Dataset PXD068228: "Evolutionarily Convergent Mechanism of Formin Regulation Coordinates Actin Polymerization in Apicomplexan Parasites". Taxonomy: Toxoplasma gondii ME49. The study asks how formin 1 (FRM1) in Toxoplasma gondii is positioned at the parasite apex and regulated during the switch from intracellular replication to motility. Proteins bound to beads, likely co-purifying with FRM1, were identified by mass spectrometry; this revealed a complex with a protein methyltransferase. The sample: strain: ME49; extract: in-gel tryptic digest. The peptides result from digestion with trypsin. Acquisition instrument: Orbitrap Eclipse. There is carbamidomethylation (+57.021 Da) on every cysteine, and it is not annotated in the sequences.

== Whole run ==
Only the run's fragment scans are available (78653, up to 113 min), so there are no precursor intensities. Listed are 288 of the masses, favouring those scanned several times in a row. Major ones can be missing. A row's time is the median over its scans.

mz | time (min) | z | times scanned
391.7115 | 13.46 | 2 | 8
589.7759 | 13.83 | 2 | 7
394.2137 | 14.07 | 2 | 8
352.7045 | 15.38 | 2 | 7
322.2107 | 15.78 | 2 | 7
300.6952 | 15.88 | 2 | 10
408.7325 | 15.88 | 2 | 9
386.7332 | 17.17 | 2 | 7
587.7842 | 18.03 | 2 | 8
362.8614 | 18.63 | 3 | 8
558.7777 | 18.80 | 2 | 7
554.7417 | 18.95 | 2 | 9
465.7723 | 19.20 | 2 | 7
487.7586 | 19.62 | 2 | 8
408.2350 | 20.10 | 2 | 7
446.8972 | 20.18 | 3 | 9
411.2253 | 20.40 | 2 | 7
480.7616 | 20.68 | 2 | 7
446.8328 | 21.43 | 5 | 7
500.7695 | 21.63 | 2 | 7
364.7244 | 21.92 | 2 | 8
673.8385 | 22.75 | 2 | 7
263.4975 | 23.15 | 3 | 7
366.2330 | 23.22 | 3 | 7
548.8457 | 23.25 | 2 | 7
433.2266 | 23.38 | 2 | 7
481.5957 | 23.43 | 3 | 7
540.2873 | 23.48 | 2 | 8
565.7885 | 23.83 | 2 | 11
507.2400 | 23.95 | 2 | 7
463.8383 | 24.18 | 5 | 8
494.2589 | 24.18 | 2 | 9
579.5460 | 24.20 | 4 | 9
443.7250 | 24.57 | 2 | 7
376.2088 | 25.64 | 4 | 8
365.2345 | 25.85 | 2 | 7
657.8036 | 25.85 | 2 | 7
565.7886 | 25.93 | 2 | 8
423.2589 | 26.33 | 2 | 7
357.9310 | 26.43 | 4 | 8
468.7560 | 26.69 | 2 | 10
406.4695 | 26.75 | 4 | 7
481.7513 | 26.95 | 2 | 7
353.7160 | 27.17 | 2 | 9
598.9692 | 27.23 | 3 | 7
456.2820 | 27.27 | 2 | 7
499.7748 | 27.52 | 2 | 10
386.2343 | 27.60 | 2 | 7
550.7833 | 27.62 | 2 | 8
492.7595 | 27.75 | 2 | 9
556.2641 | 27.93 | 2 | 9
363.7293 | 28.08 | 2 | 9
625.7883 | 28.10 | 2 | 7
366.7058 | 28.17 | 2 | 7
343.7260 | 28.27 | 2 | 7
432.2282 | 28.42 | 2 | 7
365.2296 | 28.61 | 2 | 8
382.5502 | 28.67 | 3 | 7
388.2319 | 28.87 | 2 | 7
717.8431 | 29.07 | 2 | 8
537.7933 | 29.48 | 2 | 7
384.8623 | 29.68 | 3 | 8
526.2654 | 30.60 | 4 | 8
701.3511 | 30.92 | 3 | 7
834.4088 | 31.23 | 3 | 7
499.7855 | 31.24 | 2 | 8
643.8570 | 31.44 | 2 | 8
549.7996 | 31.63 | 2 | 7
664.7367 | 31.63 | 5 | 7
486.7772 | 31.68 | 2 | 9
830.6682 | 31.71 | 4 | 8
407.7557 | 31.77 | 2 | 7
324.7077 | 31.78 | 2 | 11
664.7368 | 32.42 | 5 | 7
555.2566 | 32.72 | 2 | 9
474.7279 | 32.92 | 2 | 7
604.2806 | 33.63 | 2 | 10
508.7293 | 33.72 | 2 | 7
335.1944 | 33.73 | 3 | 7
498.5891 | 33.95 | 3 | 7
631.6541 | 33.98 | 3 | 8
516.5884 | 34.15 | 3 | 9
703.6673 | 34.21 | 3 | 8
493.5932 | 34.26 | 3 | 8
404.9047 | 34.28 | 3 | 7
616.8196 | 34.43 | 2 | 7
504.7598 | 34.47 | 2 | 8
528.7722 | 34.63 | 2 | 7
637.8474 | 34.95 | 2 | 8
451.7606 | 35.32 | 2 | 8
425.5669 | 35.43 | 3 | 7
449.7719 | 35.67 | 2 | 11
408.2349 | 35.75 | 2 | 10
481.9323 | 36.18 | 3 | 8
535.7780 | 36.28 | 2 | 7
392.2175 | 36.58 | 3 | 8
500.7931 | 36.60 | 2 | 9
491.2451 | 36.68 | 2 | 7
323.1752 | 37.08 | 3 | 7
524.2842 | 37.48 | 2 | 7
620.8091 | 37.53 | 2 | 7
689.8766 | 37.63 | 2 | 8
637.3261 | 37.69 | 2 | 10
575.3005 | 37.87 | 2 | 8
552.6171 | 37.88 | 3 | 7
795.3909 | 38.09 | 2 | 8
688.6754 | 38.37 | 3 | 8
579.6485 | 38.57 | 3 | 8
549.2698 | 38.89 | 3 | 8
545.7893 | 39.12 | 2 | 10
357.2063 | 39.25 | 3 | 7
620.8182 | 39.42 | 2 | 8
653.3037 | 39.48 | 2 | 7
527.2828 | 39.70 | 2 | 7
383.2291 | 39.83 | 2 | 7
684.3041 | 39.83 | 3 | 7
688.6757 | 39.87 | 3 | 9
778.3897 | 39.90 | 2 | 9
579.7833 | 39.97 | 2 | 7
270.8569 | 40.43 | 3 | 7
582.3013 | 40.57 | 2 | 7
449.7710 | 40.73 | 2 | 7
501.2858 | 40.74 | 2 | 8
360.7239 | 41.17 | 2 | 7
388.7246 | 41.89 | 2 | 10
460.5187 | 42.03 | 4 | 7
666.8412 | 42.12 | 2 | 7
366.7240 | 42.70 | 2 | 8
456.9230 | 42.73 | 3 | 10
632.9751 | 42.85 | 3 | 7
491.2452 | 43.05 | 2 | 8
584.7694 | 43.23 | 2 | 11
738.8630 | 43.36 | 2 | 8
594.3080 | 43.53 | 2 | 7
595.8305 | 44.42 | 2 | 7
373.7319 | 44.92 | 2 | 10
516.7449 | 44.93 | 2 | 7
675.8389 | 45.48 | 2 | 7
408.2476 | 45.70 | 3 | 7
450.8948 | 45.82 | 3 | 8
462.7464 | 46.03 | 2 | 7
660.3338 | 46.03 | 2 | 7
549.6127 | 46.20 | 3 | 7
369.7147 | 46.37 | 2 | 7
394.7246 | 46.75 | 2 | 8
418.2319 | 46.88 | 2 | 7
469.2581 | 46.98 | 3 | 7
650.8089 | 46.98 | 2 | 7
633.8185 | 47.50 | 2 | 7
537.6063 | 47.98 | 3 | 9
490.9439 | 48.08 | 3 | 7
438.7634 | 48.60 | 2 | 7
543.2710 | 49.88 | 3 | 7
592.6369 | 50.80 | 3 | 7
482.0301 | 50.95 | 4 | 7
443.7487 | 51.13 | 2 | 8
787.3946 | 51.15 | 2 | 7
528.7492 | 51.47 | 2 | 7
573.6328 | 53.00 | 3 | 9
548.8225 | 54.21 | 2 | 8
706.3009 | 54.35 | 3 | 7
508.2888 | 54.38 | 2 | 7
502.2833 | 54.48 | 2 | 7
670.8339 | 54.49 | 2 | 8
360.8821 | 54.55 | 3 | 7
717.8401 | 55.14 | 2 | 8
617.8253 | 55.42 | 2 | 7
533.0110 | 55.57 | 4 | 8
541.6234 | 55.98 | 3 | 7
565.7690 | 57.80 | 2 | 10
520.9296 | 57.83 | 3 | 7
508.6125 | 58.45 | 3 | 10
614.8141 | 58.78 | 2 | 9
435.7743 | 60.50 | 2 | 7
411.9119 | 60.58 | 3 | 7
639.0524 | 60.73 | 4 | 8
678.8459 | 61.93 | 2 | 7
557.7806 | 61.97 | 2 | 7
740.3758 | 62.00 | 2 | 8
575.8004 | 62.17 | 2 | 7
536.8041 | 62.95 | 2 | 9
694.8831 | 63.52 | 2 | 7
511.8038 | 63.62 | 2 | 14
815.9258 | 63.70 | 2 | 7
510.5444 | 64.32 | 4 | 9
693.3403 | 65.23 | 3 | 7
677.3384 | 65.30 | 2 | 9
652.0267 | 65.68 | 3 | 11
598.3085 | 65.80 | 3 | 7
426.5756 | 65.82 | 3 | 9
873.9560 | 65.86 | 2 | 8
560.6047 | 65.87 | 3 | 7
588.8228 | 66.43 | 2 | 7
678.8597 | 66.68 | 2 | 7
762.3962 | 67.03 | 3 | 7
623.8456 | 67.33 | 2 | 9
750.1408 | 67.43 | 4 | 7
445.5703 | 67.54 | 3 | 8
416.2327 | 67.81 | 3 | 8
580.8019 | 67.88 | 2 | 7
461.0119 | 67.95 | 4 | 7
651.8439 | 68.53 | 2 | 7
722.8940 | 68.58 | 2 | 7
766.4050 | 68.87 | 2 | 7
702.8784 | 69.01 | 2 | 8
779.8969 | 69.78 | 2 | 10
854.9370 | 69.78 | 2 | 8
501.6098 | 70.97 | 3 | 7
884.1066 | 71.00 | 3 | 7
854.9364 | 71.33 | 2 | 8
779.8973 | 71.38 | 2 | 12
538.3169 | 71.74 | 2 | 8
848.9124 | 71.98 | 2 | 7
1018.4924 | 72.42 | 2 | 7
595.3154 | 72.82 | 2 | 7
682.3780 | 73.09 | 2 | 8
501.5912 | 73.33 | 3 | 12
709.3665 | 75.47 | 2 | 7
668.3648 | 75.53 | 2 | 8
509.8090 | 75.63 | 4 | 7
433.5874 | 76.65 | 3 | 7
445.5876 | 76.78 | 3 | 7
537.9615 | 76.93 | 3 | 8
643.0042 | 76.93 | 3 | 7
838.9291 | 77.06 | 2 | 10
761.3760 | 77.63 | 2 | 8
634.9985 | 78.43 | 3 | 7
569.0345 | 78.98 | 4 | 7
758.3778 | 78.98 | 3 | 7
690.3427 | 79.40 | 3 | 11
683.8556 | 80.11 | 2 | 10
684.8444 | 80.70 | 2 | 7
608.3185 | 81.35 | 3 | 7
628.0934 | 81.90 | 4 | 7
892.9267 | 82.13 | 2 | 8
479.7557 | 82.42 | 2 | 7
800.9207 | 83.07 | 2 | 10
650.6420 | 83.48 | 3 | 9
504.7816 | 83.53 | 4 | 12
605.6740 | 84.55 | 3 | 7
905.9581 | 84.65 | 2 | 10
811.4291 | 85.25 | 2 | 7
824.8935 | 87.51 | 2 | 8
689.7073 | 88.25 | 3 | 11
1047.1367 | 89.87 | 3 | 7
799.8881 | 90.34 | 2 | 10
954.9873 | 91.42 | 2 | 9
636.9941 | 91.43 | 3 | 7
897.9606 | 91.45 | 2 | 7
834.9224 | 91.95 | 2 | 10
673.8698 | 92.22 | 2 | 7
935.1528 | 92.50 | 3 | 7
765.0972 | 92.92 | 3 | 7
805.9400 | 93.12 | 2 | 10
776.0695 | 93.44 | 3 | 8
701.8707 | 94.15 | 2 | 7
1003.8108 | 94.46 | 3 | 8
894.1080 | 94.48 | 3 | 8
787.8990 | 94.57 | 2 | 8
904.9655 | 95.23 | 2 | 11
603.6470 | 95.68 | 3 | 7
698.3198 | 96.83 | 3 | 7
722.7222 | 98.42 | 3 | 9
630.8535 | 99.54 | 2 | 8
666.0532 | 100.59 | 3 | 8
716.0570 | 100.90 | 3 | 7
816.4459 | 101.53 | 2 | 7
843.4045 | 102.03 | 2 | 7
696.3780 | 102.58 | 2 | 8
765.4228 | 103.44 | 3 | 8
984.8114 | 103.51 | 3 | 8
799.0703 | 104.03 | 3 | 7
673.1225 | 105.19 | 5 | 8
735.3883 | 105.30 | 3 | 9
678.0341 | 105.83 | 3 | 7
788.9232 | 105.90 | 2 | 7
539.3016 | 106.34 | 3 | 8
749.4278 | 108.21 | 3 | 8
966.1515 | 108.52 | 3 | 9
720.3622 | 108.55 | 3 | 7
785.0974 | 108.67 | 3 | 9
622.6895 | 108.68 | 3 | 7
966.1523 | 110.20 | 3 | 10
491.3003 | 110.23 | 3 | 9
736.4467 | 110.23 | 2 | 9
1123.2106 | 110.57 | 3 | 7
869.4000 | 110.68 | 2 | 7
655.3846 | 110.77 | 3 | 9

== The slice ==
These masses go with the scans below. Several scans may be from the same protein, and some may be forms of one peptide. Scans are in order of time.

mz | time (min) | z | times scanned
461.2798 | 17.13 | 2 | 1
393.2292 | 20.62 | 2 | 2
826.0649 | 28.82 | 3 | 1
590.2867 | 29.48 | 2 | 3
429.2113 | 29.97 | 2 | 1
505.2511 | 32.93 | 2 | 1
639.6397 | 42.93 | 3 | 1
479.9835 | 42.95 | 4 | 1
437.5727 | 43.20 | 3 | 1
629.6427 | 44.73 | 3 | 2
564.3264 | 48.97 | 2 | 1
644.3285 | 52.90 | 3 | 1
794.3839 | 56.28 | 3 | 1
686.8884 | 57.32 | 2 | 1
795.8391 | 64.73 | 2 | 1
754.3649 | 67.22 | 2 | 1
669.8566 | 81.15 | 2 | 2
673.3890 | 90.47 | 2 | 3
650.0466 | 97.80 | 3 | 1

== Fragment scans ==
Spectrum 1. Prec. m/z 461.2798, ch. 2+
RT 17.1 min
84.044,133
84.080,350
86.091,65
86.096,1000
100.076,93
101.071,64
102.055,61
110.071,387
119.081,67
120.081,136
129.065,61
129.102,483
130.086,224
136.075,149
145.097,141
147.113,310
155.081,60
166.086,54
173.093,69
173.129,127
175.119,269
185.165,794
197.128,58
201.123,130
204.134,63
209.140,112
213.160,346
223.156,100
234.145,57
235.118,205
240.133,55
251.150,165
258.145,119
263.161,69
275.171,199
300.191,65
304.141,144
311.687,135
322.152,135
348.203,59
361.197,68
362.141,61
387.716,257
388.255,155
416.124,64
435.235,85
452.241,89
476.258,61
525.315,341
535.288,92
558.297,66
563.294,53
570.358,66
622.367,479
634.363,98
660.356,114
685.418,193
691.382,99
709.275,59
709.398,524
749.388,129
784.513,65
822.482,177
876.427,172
Marked peaks:
147.113  y1
275.171  y2
388.255  y3
525.315  y4
263.161  y4++
622.367  y5
311.687  y5++
709.398  y6
822.482  y7
213.160  b2
300.191  b3
129.102  y1-H2O
130.086  y1-NH3
258.145  y2-NH3
691.382  y6-H2O
185.165  a2
173.129  LS-CO internal
201.123  LS internal
223.156  HL-CO internal
235.118  PH internal
251.150  HL internal
304.141  SPH-H2O internal
322.152  SPH internal
348.203  PHL internal
435.235  LSPH internal
476.258  PHLQ internal
84.044  imm Q-NH3
84.080  imm K-NH3
86.096  imm L/I
101.071  imm Q
110.071  imm H
Possible peptides:
#1 VLSPHLQK (0.99)
Source protein: Nucleolar complex-associated protein 3 N-terminal domain-containing protein (TGME49_218070, A0A125YPZ6)

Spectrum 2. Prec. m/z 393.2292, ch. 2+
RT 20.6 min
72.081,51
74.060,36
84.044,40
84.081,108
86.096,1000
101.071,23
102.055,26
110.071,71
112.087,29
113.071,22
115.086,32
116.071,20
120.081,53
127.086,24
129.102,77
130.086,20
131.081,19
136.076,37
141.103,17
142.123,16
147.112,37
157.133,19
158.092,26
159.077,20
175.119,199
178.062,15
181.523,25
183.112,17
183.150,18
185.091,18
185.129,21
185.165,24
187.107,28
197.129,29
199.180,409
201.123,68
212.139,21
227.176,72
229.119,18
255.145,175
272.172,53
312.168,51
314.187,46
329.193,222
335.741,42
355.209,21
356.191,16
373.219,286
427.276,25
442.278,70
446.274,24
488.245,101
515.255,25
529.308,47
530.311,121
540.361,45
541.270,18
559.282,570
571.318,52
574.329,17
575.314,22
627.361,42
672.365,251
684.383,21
Marked peaks:
175.119  y1
272.172  y2
373.219  y3
488.245  y4
559.282  y5
672.365  y6
227.176  b2
158.092  y1-NH3
255.145  y2-NH3
355.209  y3-H2O
356.191  y3-NH3
541.270  y5-H2O
199.180  a2
157.133  LA-CO internal
185.129  LA internal
74.060  imm T
86.096  imm L/I
112.087  imm R-NH3
Possible peptides:
#1 LLADTPR (0.99)
Source protein: Nucleolar complex-associated protein 3 N-terminal domain-containing protein (TGME49_218070, A0A125YPZ6)

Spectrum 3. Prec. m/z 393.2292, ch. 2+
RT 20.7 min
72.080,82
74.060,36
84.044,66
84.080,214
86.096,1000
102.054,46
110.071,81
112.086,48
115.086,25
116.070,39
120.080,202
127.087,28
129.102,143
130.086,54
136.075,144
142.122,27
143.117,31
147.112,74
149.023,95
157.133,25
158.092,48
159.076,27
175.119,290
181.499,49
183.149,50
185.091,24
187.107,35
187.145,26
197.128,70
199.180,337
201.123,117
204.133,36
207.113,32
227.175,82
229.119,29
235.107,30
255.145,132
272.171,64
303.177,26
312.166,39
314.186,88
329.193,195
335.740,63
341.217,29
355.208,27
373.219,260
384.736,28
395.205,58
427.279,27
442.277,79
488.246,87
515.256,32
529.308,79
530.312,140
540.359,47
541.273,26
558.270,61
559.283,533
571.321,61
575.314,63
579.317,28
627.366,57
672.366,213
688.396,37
The same precursor as scan 2 and at about the same time. Shared peaks include that scan's b2, y1, y2, y3, y4, y5 and y6.
Marked peaks:
175.119  y1
272.171  y2
373.219  y3
488.246  y4
559.283  y5
672.366  y6
227.175  b2
158.092  y1-NH3
255.145  y2-NH3
355.208  y3-H2O
541.273  y5-H2O
199.180  a2
74.060  imm T
86.096  imm L/I
112.086  imm R-NH3
Possible peptides:
#1 LLADTPR (0.99)
Source protein: Nucleolar complex-associated protein 3 N-terminal domain-containing protein (TGME49_218070, A0A125YPZ6)

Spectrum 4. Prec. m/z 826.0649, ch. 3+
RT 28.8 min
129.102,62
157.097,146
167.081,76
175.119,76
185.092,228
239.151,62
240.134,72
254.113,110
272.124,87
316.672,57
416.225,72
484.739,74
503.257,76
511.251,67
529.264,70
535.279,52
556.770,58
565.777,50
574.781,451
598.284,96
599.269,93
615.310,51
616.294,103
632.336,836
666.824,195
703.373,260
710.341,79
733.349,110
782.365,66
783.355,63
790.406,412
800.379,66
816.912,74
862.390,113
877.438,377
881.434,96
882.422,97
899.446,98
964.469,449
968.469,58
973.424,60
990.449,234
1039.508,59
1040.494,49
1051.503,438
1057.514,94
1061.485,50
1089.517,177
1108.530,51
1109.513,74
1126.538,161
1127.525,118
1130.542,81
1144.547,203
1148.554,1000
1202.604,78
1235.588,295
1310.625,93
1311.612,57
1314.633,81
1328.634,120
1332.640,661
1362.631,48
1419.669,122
Marked peaks:
175.119  y1
535.279  y5
632.336  y6
316.672  y6++
703.373  y7
790.406  y8
877.438  y9
964.469  y10
1051.503  y11
1148.554  y12
574.781  y12++
1235.588  y13
1332.640  y14
666.824  y14++
1419.669  y15
710.341  y15++
882.422  y19++
616.294  b5
800.379  b7
899.446  b8
1057.514  b10
529.264  b10++
1144.547  b11
1328.634  b13
615.310  y6-NH3
1130.542  y12-H2O
565.777  y12-H2O++
1314.633  y14-H2O
239.151  b2-H2O
240.134  b2-NH3
598.284  b5-H2O
599.269  b5-NH3
782.365  b7-H2O
783.355  b7-NH3
881.434  b8-H2O
968.469  b9-H2O
484.739  b9-H2O++
1039.508  b10-H2O
1040.494  b10-NH3
1126.538  b11-H2O
1127.525  b11-NH3
1310.625  b13-H2O
1311.612  b13-NH3
157.097  PS-CO internal
167.081  PS-H2O internal
185.092  PS internal
254.113  SPS-H2O internal
272.124  SPS internal
Possible peptides:
#1 QKTEEPSVSASPSPSSSSAPSSVSR (0.99)
Source protein: Nucleolar complex-associated protein 3 N-terminal domain-containing protein (TGME49_218070, A0A125YPZ6)

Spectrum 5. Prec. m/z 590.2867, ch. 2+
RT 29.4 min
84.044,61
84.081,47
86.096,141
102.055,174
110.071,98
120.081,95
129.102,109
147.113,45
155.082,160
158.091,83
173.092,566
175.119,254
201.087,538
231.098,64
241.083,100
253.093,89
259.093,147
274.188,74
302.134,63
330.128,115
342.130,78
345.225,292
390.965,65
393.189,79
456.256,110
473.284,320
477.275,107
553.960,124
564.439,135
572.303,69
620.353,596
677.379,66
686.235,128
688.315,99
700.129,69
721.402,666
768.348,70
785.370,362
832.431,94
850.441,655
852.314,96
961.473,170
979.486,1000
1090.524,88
Marked peaks:
175.119  y1
274.188  y2
345.225  y3
473.284  y4
620.353  y5
721.402  y6
850.441  y7
979.486  y8
201.087  b2
330.128  b3
158.091  y1-NH3
456.256  y4-NH3
832.431  y7-H2O
961.473  y8-H2O
1090.524  y9-H2O
173.092  a2
302.134  a3
231.098  ET internal
241.083  EE-H2O internal
259.093  EE internal
84.044  imm E-H2O
102.055  imm E
120.081  imm F
Possible peptides:
#1 AEEETFQAVR (0.99)
Source protein: Nucleolar complex-associated protein 3 N-terminal domain-containing protein (TGME49_218070, A0A125YPZ6)

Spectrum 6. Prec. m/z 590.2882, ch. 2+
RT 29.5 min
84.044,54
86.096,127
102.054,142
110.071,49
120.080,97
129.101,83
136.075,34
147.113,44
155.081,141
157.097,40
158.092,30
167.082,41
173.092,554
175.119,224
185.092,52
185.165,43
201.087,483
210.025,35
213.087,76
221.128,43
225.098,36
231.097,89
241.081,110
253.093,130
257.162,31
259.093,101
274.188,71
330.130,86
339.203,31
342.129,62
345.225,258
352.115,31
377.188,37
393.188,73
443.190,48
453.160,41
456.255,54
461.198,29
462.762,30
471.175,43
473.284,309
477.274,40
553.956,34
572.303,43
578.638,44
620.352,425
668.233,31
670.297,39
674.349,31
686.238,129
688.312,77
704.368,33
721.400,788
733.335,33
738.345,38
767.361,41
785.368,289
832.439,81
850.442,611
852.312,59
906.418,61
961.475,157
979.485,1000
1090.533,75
The same precursor as scan 5 and at about the same time. Recurring here: that scan's y1, y2, y3, y4, y5, y6, y7 and y8.
Marked peaks:
175.119  y1
274.188  y2
345.225  y3
473.284  y4
620.352  y5
721.400  y6
850.442  y7
979.485  y8
201.087  b2
330.130  b3
158.092  y1-NH3
257.162  y2-NH3
456.255  y4-NH3
704.368  y6-NH3
832.439  y7-H2O
961.475  y8-H2O
173.092  a2
213.087  ET-H2O internal
231.097  ET internal
241.081  EE-H2O internal
259.093  EE internal
84.044  imm E-H2O
102.054  imm E
120.080  imm F
Possible peptides:
#1 AEEETFQAVR (0.99)
Source protein: Nucleolar complex-associated protein 3 N-terminal domain-containing protein (TGME49_218070, A0A125YPZ6)

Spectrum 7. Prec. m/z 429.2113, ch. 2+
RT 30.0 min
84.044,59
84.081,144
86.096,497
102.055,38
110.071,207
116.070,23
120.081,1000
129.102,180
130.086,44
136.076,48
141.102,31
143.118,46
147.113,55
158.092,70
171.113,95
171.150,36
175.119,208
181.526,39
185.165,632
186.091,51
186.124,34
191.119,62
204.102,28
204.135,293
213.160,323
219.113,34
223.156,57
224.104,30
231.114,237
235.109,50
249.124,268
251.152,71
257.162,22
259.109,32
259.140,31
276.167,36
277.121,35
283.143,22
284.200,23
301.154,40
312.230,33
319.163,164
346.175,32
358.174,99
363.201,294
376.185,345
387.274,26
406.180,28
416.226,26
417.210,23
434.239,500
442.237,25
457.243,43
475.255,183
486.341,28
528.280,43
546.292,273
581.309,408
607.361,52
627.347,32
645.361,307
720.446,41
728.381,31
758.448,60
Marked peaks:
175.119  y1
276.167  y2
363.201  y3
434.239  y4
581.309  y5
728.381  y6
277.121  b2
158.092  y1-NH3
259.140  y2-NH3
346.175  y3-NH3
416.226  y4-H2O
417.210  y4-NH3
259.109  b2-H2O
406.180  b3-H2O
102.055  a1
249.124  a2
84.044  imm E-H2O
120.081  imm F
Possible peptides:
#1 EFFASTR (0.99)
Source protein: Nucleolar complex-associated protein 3 N-terminal domain-containing protein (TGME49_218070, A0A125YPZ6)

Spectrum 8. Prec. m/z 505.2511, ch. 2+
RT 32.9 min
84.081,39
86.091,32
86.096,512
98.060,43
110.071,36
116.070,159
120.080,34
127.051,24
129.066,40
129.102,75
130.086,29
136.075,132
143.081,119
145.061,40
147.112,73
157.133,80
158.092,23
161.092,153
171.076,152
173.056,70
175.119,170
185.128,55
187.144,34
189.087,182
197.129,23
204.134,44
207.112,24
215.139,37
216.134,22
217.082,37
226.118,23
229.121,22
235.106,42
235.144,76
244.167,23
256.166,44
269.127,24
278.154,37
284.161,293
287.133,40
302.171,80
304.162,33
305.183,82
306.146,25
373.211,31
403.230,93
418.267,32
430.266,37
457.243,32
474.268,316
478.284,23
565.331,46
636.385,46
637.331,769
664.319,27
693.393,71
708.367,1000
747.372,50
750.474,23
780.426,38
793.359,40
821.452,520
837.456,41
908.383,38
Marked peaks:
147.112  y1
204.134  y2
305.183  y3
418.267  y4
565.331  y5
693.393  y7
780.426  y8
837.456  y9
173.056  b2
129.102  y1-H2O
130.086  y1-NH3
145.061  a2
84.081  imm K-NH3
86.096  imm L/I
120.080  imm F
Possible peptides:
#1 DGGSGAFLTGK (0.99)
Source protein: Nucleolar complex-associated protein 3 N-terminal domain-containing protein (TGME49_218070, A0A125YPZ6)

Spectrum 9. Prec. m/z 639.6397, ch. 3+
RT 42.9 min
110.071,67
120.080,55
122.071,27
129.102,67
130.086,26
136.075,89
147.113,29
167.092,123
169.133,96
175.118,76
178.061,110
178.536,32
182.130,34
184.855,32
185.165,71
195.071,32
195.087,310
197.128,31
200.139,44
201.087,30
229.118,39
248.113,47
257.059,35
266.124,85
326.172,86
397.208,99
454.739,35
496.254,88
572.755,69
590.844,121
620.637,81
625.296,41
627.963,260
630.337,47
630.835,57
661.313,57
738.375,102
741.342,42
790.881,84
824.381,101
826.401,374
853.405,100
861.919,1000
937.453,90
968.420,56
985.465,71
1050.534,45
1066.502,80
Marked peaks:
175.118  y1
496.254  y4
625.296  y5
738.375  y6
853.405  y7
968.420  y8
741.342  y12++
790.881  y13++
826.401  y14++
861.919  y15++
620.637  y16+++
195.087  b2
266.124  b3
248.113  b3-H2O
167.092  a2
229.118  DL internal
110.071  imm H
120.080  imm F
Possible peptides:
#1 GHAAVLRDEDDLEFSSR (0.99)
Source protein: Nucleolar complex-associated protein 3 N-terminal domain-containing protein (TGME49_218070, A0A125YPZ6)

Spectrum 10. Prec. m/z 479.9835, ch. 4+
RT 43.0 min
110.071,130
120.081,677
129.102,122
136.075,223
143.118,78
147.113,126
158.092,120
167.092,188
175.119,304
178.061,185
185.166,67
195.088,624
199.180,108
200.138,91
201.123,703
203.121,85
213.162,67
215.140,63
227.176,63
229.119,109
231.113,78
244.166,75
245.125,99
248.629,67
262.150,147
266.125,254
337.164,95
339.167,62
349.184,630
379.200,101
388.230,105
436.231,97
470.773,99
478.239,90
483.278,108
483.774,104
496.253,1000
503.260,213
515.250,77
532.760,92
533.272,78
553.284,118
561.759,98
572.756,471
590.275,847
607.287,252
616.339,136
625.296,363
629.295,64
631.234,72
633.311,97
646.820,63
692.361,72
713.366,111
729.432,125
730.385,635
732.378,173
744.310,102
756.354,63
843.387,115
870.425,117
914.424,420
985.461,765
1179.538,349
The same neutral mass as scan 9, at another charge and at about the same time. Recurring here: scan 9's b2, b3, y1, y4 and y5.
Marked peaks:
175.119  y1
262.150  y2
349.184  y3
496.253  y4
248.629  y4++
625.296  y5
195.088  b2
266.125  b3
337.164  b4
436.231  b5
532.760  b10++
1179.538  b11
590.275  b11++
646.820  b12++
158.092  y1-NH3
245.125  y2-NH3
478.239  y4-H2O
607.287  y5-H2O
167.092  a2
185.166  VL-CO internal
201.123  DL-CO internal
213.162  VL internal
229.119  DL internal
110.071  imm H
120.081  imm F
Possible peptides:
#1 GHAAVLRDEDDLEFSSR (0.99)
Source protein: Nucleolar complex-associated protein 3 N-terminal domain-containing protein (TGME49_218070, A0A125YPZ6)

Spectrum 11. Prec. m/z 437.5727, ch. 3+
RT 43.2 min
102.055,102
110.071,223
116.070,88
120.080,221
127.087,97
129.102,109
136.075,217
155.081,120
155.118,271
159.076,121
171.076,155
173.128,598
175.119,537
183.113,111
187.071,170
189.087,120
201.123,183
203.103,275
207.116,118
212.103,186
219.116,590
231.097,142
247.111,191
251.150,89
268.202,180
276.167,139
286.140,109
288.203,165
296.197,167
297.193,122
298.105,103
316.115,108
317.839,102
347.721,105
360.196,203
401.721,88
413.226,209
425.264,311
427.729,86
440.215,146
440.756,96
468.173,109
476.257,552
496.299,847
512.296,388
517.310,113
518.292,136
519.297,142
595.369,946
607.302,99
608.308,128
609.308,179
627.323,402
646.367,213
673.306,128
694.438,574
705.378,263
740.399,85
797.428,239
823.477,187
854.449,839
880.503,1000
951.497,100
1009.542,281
Marked peaks:
175.119  y1
288.203  y2
425.264  y3
496.299  y4
595.369  y5
694.438  y6
347.721  y6++
823.477  y7
880.503  y8
440.756  y8++
1009.542  y9
201.123  b2
183.113  b2-H2O
173.128  a2
286.140  GEV internal
298.105  EGE-H2O internal
316.115  EGE internal
102.055  imm E
110.071  imm H
Possible peptides:
#1 LSTEGEVVAHLR (0.99)
Source protein: Nucleolar complex-associated protein 3 N-terminal domain-containing protein (TGME49_218070, A0A125YPZ6)

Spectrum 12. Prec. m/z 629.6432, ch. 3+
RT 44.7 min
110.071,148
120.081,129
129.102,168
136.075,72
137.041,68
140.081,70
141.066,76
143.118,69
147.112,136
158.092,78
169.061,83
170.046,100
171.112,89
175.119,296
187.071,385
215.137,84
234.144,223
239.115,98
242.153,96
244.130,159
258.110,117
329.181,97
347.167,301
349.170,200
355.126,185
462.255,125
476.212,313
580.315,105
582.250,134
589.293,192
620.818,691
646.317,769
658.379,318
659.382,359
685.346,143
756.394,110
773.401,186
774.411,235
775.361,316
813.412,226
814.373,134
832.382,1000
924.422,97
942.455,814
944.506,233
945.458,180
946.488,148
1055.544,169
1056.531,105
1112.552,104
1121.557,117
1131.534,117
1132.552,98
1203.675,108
Marked peaks:
175.119  y1
347.167  y3
476.212  y4
589.293  y5
646.317  y6
775.361  y7
832.382  y8
945.458  y9
1131.534  y11
329.181  b3
685.346  b6
756.394  b7
813.412  b8
942.455  b9
1055.544  b10
1112.552  b11
158.092  y1-NH3
814.373  y8-H2O
143.118  LG-CO internal
169.061  GE-H2O internal
171.112  LG internal
187.071  GE internal
258.110  EQ internal
Possible peptides:
#1 KAEVEQAGELGEGLEGDR (0.99)
Source protein: Nucleolar complex-associated protein 3 N-terminal domain-containing protein (TGME49_218070, A0A125YPZ6)

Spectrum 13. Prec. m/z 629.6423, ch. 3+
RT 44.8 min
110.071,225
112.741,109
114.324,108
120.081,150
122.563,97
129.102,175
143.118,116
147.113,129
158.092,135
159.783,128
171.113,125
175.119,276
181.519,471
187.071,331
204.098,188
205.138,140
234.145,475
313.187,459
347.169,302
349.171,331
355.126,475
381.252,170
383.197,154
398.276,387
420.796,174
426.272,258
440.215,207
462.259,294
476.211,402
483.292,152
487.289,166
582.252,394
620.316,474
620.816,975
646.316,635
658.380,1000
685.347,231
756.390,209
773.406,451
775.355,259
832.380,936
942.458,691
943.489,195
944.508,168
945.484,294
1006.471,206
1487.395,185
The same precursor as scan 12 and at about the same time. Shared peaks include scan 12's b7, b9, y1, y3, y4, y6, y7 and y8.
Marked peaks:
175.119  y1
347.169  y3
476.211  y4
646.316  y6
775.355  y7
832.380  y8
685.347  b6
756.390  b7
942.458  b9
158.092  y1-NH3
Possible peptides:
#1 KAEVEQAGELGEGLEGDR (0.99)
Source protein: Nucleolar complex-associated protein 3 N-terminal domain-containing protein (TGME49_218070, A0A125YPZ6)

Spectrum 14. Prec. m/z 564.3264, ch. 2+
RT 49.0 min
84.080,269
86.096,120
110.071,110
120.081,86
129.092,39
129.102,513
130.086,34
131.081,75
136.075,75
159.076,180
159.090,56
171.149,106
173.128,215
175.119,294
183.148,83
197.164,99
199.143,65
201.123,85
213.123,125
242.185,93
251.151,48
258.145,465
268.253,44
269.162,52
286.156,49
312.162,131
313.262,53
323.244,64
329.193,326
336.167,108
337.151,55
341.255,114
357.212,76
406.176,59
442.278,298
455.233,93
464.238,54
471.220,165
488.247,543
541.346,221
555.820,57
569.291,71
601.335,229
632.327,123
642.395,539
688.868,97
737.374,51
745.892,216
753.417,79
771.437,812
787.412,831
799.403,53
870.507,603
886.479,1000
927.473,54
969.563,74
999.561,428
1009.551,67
Marked peaks:
175.119  y1
329.193  y3
442.278  y4
541.346  y5
642.395  y6
771.437  y7
870.507  y8
969.563  y9
159.076  b2
258.145  b3
357.212  b4
312.162  y3-NH3
753.417  y7-H2O
569.291  b6-H2O
131.081  a2
555.820  precursor-NH3++
86.096  imm L/I
Possible peptides:
#1 SAVVETVIPGR (0.99)
Source protein: Nucleolar complex-associated protein 3 N-terminal domain-containing protein (TGME49_218070, A0A125YPZ6)

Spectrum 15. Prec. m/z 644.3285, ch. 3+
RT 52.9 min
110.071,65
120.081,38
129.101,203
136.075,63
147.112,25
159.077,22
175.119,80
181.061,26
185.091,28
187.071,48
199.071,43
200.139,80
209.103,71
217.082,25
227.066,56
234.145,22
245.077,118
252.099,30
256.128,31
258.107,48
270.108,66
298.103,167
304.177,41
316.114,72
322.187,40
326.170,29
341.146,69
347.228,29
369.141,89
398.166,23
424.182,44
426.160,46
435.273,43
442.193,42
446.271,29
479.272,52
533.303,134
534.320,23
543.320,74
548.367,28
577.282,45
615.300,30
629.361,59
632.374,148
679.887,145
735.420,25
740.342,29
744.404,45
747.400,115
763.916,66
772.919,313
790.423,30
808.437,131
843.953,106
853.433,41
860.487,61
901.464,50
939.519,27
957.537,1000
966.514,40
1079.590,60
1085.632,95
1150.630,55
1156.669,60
Marked peaks:
175.119  y1
446.271  y4
533.303  y5
632.374  y6
747.400  y7
860.487  y8
957.537  y9
479.272  y9++
1085.632  y10
543.320  y10++
1156.669  y11
629.361  y12++
679.887  y13++
744.404  y14++
772.919  y15++
808.437  y16++
843.953  y17++
901.464  y18++
245.077  b2
316.114  b3
939.519  y9-H2O
534.320  y10-H2O++
763.916  y15-H2O++
227.066  b2-H2O
298.103  b3-H2O
369.141  b4-H2O
426.160  b5-H2O
217.082  a2
159.077  SA internal
187.071  DA internal
200.139  AK internal
258.107  DAA internal
326.170  PLD internal
Possible peptides:
#1 EDAAGETTAKPLDVSASLR (0.99)
Source protein: Nucleolar complex-associated protein 3 N-terminal domain-containing protein (TGME49_218070, A0A125YPZ6)

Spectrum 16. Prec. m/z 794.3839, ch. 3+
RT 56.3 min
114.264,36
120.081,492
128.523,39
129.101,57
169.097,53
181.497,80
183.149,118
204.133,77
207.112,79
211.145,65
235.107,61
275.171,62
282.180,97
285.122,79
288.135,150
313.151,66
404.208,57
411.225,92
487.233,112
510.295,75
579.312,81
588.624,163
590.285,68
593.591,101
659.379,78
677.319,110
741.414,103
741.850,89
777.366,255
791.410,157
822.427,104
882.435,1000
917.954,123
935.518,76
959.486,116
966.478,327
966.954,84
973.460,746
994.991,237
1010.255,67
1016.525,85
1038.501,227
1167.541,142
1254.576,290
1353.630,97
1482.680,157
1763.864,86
Marked peaks:
204.133  y2
275.171  y3
590.285  y6
677.319  y7
973.460  y11
487.233  y11++
1167.541  y13
1254.576  y14
1353.630  y15
1482.680  y16
741.850  y16++
777.366  y17++
1763.864  y19
882.435  y19++
917.954  y20++
966.478  y21++
994.991  y22++
1038.501  y23++
129.101  y1-H2O
288.135  b3-H2O
169.097  PA internal
183.149  PL-CO internal
207.112  SF-CO internal
211.145  PL internal
235.107  SF internal
282.180  APL internal
313.151  SGPA internal
411.225  PLAE internal
510.295  PLAEV internal
579.312  PAPLAE internal
120.081  imm F
Possible peptides:
#1 ASFSGPAPLAEVSGHPGAASGEEAGK (0.99)
Source protein: Nucleolar complex-associated protein 3 N-terminal domain-containing protein (TGME49_218070, A0A125YPZ6)

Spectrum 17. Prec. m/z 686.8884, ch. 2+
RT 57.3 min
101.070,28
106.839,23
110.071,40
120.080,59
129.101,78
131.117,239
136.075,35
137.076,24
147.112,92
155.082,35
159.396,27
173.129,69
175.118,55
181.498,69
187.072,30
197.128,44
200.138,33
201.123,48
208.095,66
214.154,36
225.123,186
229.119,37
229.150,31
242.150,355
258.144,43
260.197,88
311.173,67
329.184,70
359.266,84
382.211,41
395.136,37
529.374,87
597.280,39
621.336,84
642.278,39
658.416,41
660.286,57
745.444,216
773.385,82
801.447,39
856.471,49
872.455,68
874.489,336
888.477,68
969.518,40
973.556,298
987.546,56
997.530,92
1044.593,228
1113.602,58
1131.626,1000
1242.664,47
Marked peaks:
147.112  y1
260.197  y2
359.266  y3
529.374  y5
658.416  y6
745.444  y7
874.489  y8
973.556  y9
1044.593  y10
1131.626  y11
242.150  b2
329.184  b3
129.101  y1-H2O
856.471  y8-H2O
1242.664  y12-NH3
621.336  y12-H2O++
225.123  b2-NH3
311.173  b3-H2O
382.211  b4-H2O
214.154  a2
187.072  EG internal
201.123  VE-CO internal
229.119  VE internal
258.144  SAV internal
101.070  imm Q
Possible peptides:
#1 LQSAVESEGIVLK (0.99)
Source protein: Nucleolar complex-associated protein 3 N-terminal domain-containing protein (TGME49_218070, A0A125YPZ6)

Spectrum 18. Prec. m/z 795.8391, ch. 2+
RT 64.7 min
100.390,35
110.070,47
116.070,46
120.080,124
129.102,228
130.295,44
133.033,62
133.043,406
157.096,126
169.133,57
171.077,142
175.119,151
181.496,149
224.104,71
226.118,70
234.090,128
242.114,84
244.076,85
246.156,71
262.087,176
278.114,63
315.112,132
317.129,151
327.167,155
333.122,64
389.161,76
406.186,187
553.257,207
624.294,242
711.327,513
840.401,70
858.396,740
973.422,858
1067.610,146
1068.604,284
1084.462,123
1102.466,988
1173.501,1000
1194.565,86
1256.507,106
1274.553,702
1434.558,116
Marked peaks:
175.119  y1
246.156  y2
406.186  y3
553.257  y4
624.294  y5
711.327  y6
858.396  y7
973.422  y8
1102.466  y9
1173.501  y10
1274.553  y11
157.096  b2
317.129  b3
389.161  y3-NH3
1084.462  y9-H2O
129.102  a2
234.090  CT-CO internal
244.076  CT-H2O internal
262.087  CT internal
315.112  CTA-H2O internal
333.122  CTA internal
120.080  imm F
133.043  imm C(cam)
Possible peptides:
#1 GVCTAEDFSAFCAR (0.99)
Source protein: Nucleolar complex-associated protein 3 N-terminal domain-containing protein (TGME49_218070, A0A125YPZ6)

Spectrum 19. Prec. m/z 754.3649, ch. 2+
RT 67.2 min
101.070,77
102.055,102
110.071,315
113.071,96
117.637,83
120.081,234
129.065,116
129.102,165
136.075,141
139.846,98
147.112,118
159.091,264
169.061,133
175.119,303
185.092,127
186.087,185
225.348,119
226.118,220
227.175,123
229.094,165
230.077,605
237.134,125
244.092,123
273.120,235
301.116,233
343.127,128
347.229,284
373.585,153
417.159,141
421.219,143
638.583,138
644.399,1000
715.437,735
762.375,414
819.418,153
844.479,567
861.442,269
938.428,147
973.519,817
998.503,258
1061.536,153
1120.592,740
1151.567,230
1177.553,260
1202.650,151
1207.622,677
Marked peaks:
147.112  y1
347.229  y3
644.399  y6
715.437  y7
844.479  y8
973.519  y9
1120.592  y10
1207.622  y11
230.077  b3
301.116  b4
129.102  y1-H2O
273.120  a4
185.092  PS internal
244.092  GDA internal
102.055  imm E
120.081  imm F
Possible peptides:
#1 GGDASFEEAPSLSLK (0.99)
Source protein: Nucleolar complex-associated protein 3 N-terminal domain-containing protein (TGME49_218070, A0A125YPZ6)

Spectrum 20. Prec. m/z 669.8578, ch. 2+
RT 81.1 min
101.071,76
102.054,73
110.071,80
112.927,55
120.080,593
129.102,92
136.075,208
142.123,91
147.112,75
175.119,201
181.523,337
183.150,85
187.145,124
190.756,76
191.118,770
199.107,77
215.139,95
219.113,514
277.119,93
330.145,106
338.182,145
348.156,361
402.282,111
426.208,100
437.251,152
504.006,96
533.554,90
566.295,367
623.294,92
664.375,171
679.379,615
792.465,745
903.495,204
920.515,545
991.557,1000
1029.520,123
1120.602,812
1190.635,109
Marked peaks:
175.119  y1
338.182  y2
437.251  y3
566.295  y4
679.379  y5
792.465  y6
920.515  y7
991.557  y8
1120.602  y9
219.113  b2
348.156  b3
903.495  y7-NH3
330.145  b3-H2O
191.118  a2
277.119  FE internal
101.071  imm Q
102.054  imm E
120.080  imm F
136.075  imm Y
Possible peptides:
#1 AFEAQLLEVYR (0.99)
Source protein: Nucleolar complex-associated protein 3 N-terminal domain-containing protein (TGME49_218070, A0A125YPZ6)

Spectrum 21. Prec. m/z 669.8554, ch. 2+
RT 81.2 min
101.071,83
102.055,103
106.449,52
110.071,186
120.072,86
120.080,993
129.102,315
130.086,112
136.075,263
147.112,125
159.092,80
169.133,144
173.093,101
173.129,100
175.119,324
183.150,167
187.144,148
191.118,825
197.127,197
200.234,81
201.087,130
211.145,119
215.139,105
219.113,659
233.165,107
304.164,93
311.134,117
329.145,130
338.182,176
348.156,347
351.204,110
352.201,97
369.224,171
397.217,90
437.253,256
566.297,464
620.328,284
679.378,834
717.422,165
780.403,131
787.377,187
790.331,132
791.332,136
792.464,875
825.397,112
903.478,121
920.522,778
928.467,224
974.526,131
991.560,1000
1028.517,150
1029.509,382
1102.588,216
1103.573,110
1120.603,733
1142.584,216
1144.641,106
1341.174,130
Same precursor as scan 20 and at about the same time. Recurring here: scan 20's y2, y3, y4, y5, y6, y7, y8 and y9.
Marked peaks:
175.119  y1
338.182  y2
437.253  y3
566.297  y4
679.378  y5
792.464  y6
920.522  y7
991.560  y8
1120.603  y9
219.113  b2
348.156  b3
974.526  y8-NH3
1102.588  y9-H2O
1103.573  y9-NH3
191.118  a2
173.093  EA-CO internal
201.087  EA internal
311.134  EAQ-H2O internal
329.145  EAQ internal
101.071  imm Q
102.055  imm E
120.080  imm F
136.075  imm Y
Possible peptides:
#1 AFEAQLLEVYR (0.99)
Source protein: Nucleolar complex-associated protein 3 N-terminal domain-containing protein (TGME49_218070, A0A125YPZ6)

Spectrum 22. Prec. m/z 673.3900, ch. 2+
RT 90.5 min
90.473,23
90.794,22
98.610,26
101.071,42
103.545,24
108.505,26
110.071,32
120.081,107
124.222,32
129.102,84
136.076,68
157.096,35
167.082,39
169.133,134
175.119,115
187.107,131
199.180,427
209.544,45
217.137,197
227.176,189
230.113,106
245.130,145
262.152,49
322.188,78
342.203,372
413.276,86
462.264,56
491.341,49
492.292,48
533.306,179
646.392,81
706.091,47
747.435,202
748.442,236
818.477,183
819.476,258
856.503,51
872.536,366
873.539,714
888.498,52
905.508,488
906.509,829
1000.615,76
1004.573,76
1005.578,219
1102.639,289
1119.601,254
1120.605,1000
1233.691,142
Marked peaks:
175.119  y1
262.152  y2
462.264  y4
533.306  y5
646.392  y6
747.435  y7
818.477  y8
905.508  y9
1004.573  y10
1119.601  y11
227.176  b2
342.203  b3
199.180  a2
Possible peptides:
#1 LLDVSATLASLSR (0.99)
Source protein: Nucleolar complex-associated protein 3 N-terminal domain-containing protein (TGME49_218070, A0A125YPZ6)

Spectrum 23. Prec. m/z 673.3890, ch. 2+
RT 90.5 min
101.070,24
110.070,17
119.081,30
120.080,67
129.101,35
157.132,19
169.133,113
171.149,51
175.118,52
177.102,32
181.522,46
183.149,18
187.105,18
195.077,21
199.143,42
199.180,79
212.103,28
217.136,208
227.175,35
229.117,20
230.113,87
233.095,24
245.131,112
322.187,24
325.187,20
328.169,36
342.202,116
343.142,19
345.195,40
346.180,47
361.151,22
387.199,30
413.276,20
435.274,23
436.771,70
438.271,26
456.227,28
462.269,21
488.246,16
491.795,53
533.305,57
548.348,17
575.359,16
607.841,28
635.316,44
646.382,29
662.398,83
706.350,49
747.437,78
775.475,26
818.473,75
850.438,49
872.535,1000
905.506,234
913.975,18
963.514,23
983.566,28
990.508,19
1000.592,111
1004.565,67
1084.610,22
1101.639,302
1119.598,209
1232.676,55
The same precursor as scan 22 and at about the same time. Recurring here: scan 22's y4, y5, y6, y7, y8, y9, y10 and y11.
Marked peaks:
175.118  y1
462.269  y4
533.305  y5
646.382  y6
747.437  y7
818.473  y8
905.506  y9
1004.565  y10
1119.598  y11
1232.676  y12
227.175  b2
342.202  b3
1084.610  b11
607.841  y12-H2O++
199.180  a2
Possible peptides:
#1 LLDVSATLASLSR (0.99)
Source protein: Nucleolar complex-associated protein 3 N-terminal domain-containing protein (TGME49_218070, A0A125YPZ6)
Another precursor seems to contribute: IMTQPINLIFR (2+, m/z 673.39): b2 245.131, y2 322.187, b3 346.180, y3 435.274, y5 662.398, y7 872.535, y8 1000.592, y9 1101.639

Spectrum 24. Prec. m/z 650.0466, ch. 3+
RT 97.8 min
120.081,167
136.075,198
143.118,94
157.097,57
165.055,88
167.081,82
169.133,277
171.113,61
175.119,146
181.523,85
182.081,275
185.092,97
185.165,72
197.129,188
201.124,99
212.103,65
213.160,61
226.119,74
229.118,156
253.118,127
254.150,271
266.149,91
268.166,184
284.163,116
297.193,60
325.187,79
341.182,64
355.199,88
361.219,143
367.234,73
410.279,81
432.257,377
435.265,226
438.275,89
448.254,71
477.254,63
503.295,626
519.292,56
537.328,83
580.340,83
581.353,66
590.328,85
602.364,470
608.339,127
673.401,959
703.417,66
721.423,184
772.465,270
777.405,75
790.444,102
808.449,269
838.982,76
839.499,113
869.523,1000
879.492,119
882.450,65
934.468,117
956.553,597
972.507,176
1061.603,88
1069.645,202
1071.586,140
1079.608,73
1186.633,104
Marked peaks:
175.119  y1
361.219  y3
432.257  y4
503.295  y5
602.364  y6
673.401  y7
772.465  y8
869.523  y9
435.265  y9++
956.553  y10
1069.645  y11
838.982  y18++
879.492  b10
1079.608  b12
254.150  b3-H2O
1061.603  b12-H2O
143.118  GL-CO internal
157.097  VG internal
167.081  PS-H2O internal
169.133  PV-CO internal
171.113  GL internal
185.092  PS internal
197.129  PV internal
201.124  SL internal
212.103  GPG internal
266.149  PSV-H2O internal
268.166  PGL internal
284.163  PSV internal
325.187  GPGL internal
341.182  PSVG internal
355.199  SPVA internal
367.234  PVAV internal
438.275  PVAVA internal
Possible peptides:
#1 ASLPSVGPGLLSPVAVAAVSR (0.99)
Source protein: Nucleolar complex-associated protein 3 N-terminal domain-containing protein (TGME49_218070, A0A125YPZ6)

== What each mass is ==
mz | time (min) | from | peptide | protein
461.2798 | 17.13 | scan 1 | VLSPHLQK | Nucleolar complex-associated protein 3 N-terminal domain-containing protein (A0A125YPZ6)
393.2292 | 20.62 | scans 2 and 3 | LLADTPR | Nucleolar complex-associated protein 3 N-terminal domain-containing protein (A0A125YPZ6)
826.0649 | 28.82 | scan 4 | QKTEEPSVSASPSPSSSSAPSSVSR | Nucleolar complex-associated protein 3 N-terminal domain-containing protein (A0A125YPZ6)
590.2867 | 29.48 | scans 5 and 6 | AEEETFQAVR | Nucleolar complex-associated protein 3 N-terminal domain-containing protein (A0A125YPZ6)
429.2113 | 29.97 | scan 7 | EFFASTR | Nucleolar complex-associated protein 3 N-terminal domain-containing protein (A0A125YPZ6)
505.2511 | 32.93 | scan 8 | DGGSGAFLTGK | Nucleolar complex-associated protein 3 N-terminal domain-containing protein (A0A125YPZ6)
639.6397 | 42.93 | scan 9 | GHAAVLRDEDDLEFSSR | Nucleolar complex-associated protein 3 N-terminal domain-containing protein (A0A125YPZ6)
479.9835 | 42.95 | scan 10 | GHAAVLRDEDDLEFSSR | Nucleolar complex-associated protein 3 N-terminal domain-containing protein (A0A125YPZ6)
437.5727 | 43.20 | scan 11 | LSTEGEVVAHLR | Nucleolar complex-associated protein 3 N-terminal domain-containing protein (A0A125YPZ6)
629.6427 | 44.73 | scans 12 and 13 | KAEVEQAGELGEGLEGDR | Nucleolar complex-associated protein 3 N-terminal domain-containing protein (A0A125YPZ6)
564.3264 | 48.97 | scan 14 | SAVVETVIPGR | Nucleolar complex-associated protein 3 N-terminal domain-containing protein (A0A125YPZ6)
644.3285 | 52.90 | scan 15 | EDAAGETTAKPLDVSASLR | Nucleolar complex-associated protein 3 N-terminal domain-containing protein (A0A125YPZ6)
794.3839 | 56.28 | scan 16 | ASFSGPAPLAEVSGHPGAASGEEAGK | Nucleolar complex-associated protein 3 N-terminal domain-containing protein (A0A125YPZ6)
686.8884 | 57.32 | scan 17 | LQSAVESEGIVLK | Nucleolar complex-associated protein 3 N-terminal domain-containing protein (A0A125YPZ6)
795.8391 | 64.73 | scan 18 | GVCTAEDFSAFCAR | Nucleolar complex-associated protein 3 N-terminal domain-containing protein (A0A125YPZ6)
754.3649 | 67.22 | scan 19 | GGDASFEEAPSLSLK | Nucleolar complex-associated protein 3 N-terminal domain-containing protein (A0A125YPZ6)
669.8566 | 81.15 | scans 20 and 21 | AFEAQLLEVYR | Nucleolar complex-associated protein 3 N-terminal domain-containing protein (A0A125YPZ6)
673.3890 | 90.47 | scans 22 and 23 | LLDVSATLASLSR | Nucleolar complex-associated protein 3 N-terminal domain-containing protein (A0A125YPZ6)
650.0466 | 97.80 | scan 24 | ASLPSVGPGLLSPVAVAAVSR | Nucleolar complex-associated protein 3 N-terminal domain-containing protein (A0A125YPZ6)

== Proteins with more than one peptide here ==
- Scans 1, 2, 3, 4, 5, 6, 7, 8, 9, 10, 11, 12, 13, 14, 15, 16, 17, 18, 19, 20, 21, 22, 23 and 24: 18 peptides of Nucleolar complex-associated protein 3 N-terminal domain-containing protein (TGME49_218070, A0A125YPZ6). These scans cover residues 9-23, 50-56, 107-125, 159-183, 245-257, 333-343, 360-370, 698-705, 838-854, 898-917, 950-961, 1037-1050, 1231-1248, 1280-1289, 1537-1568 and 1715-1740 of its 1745 residues.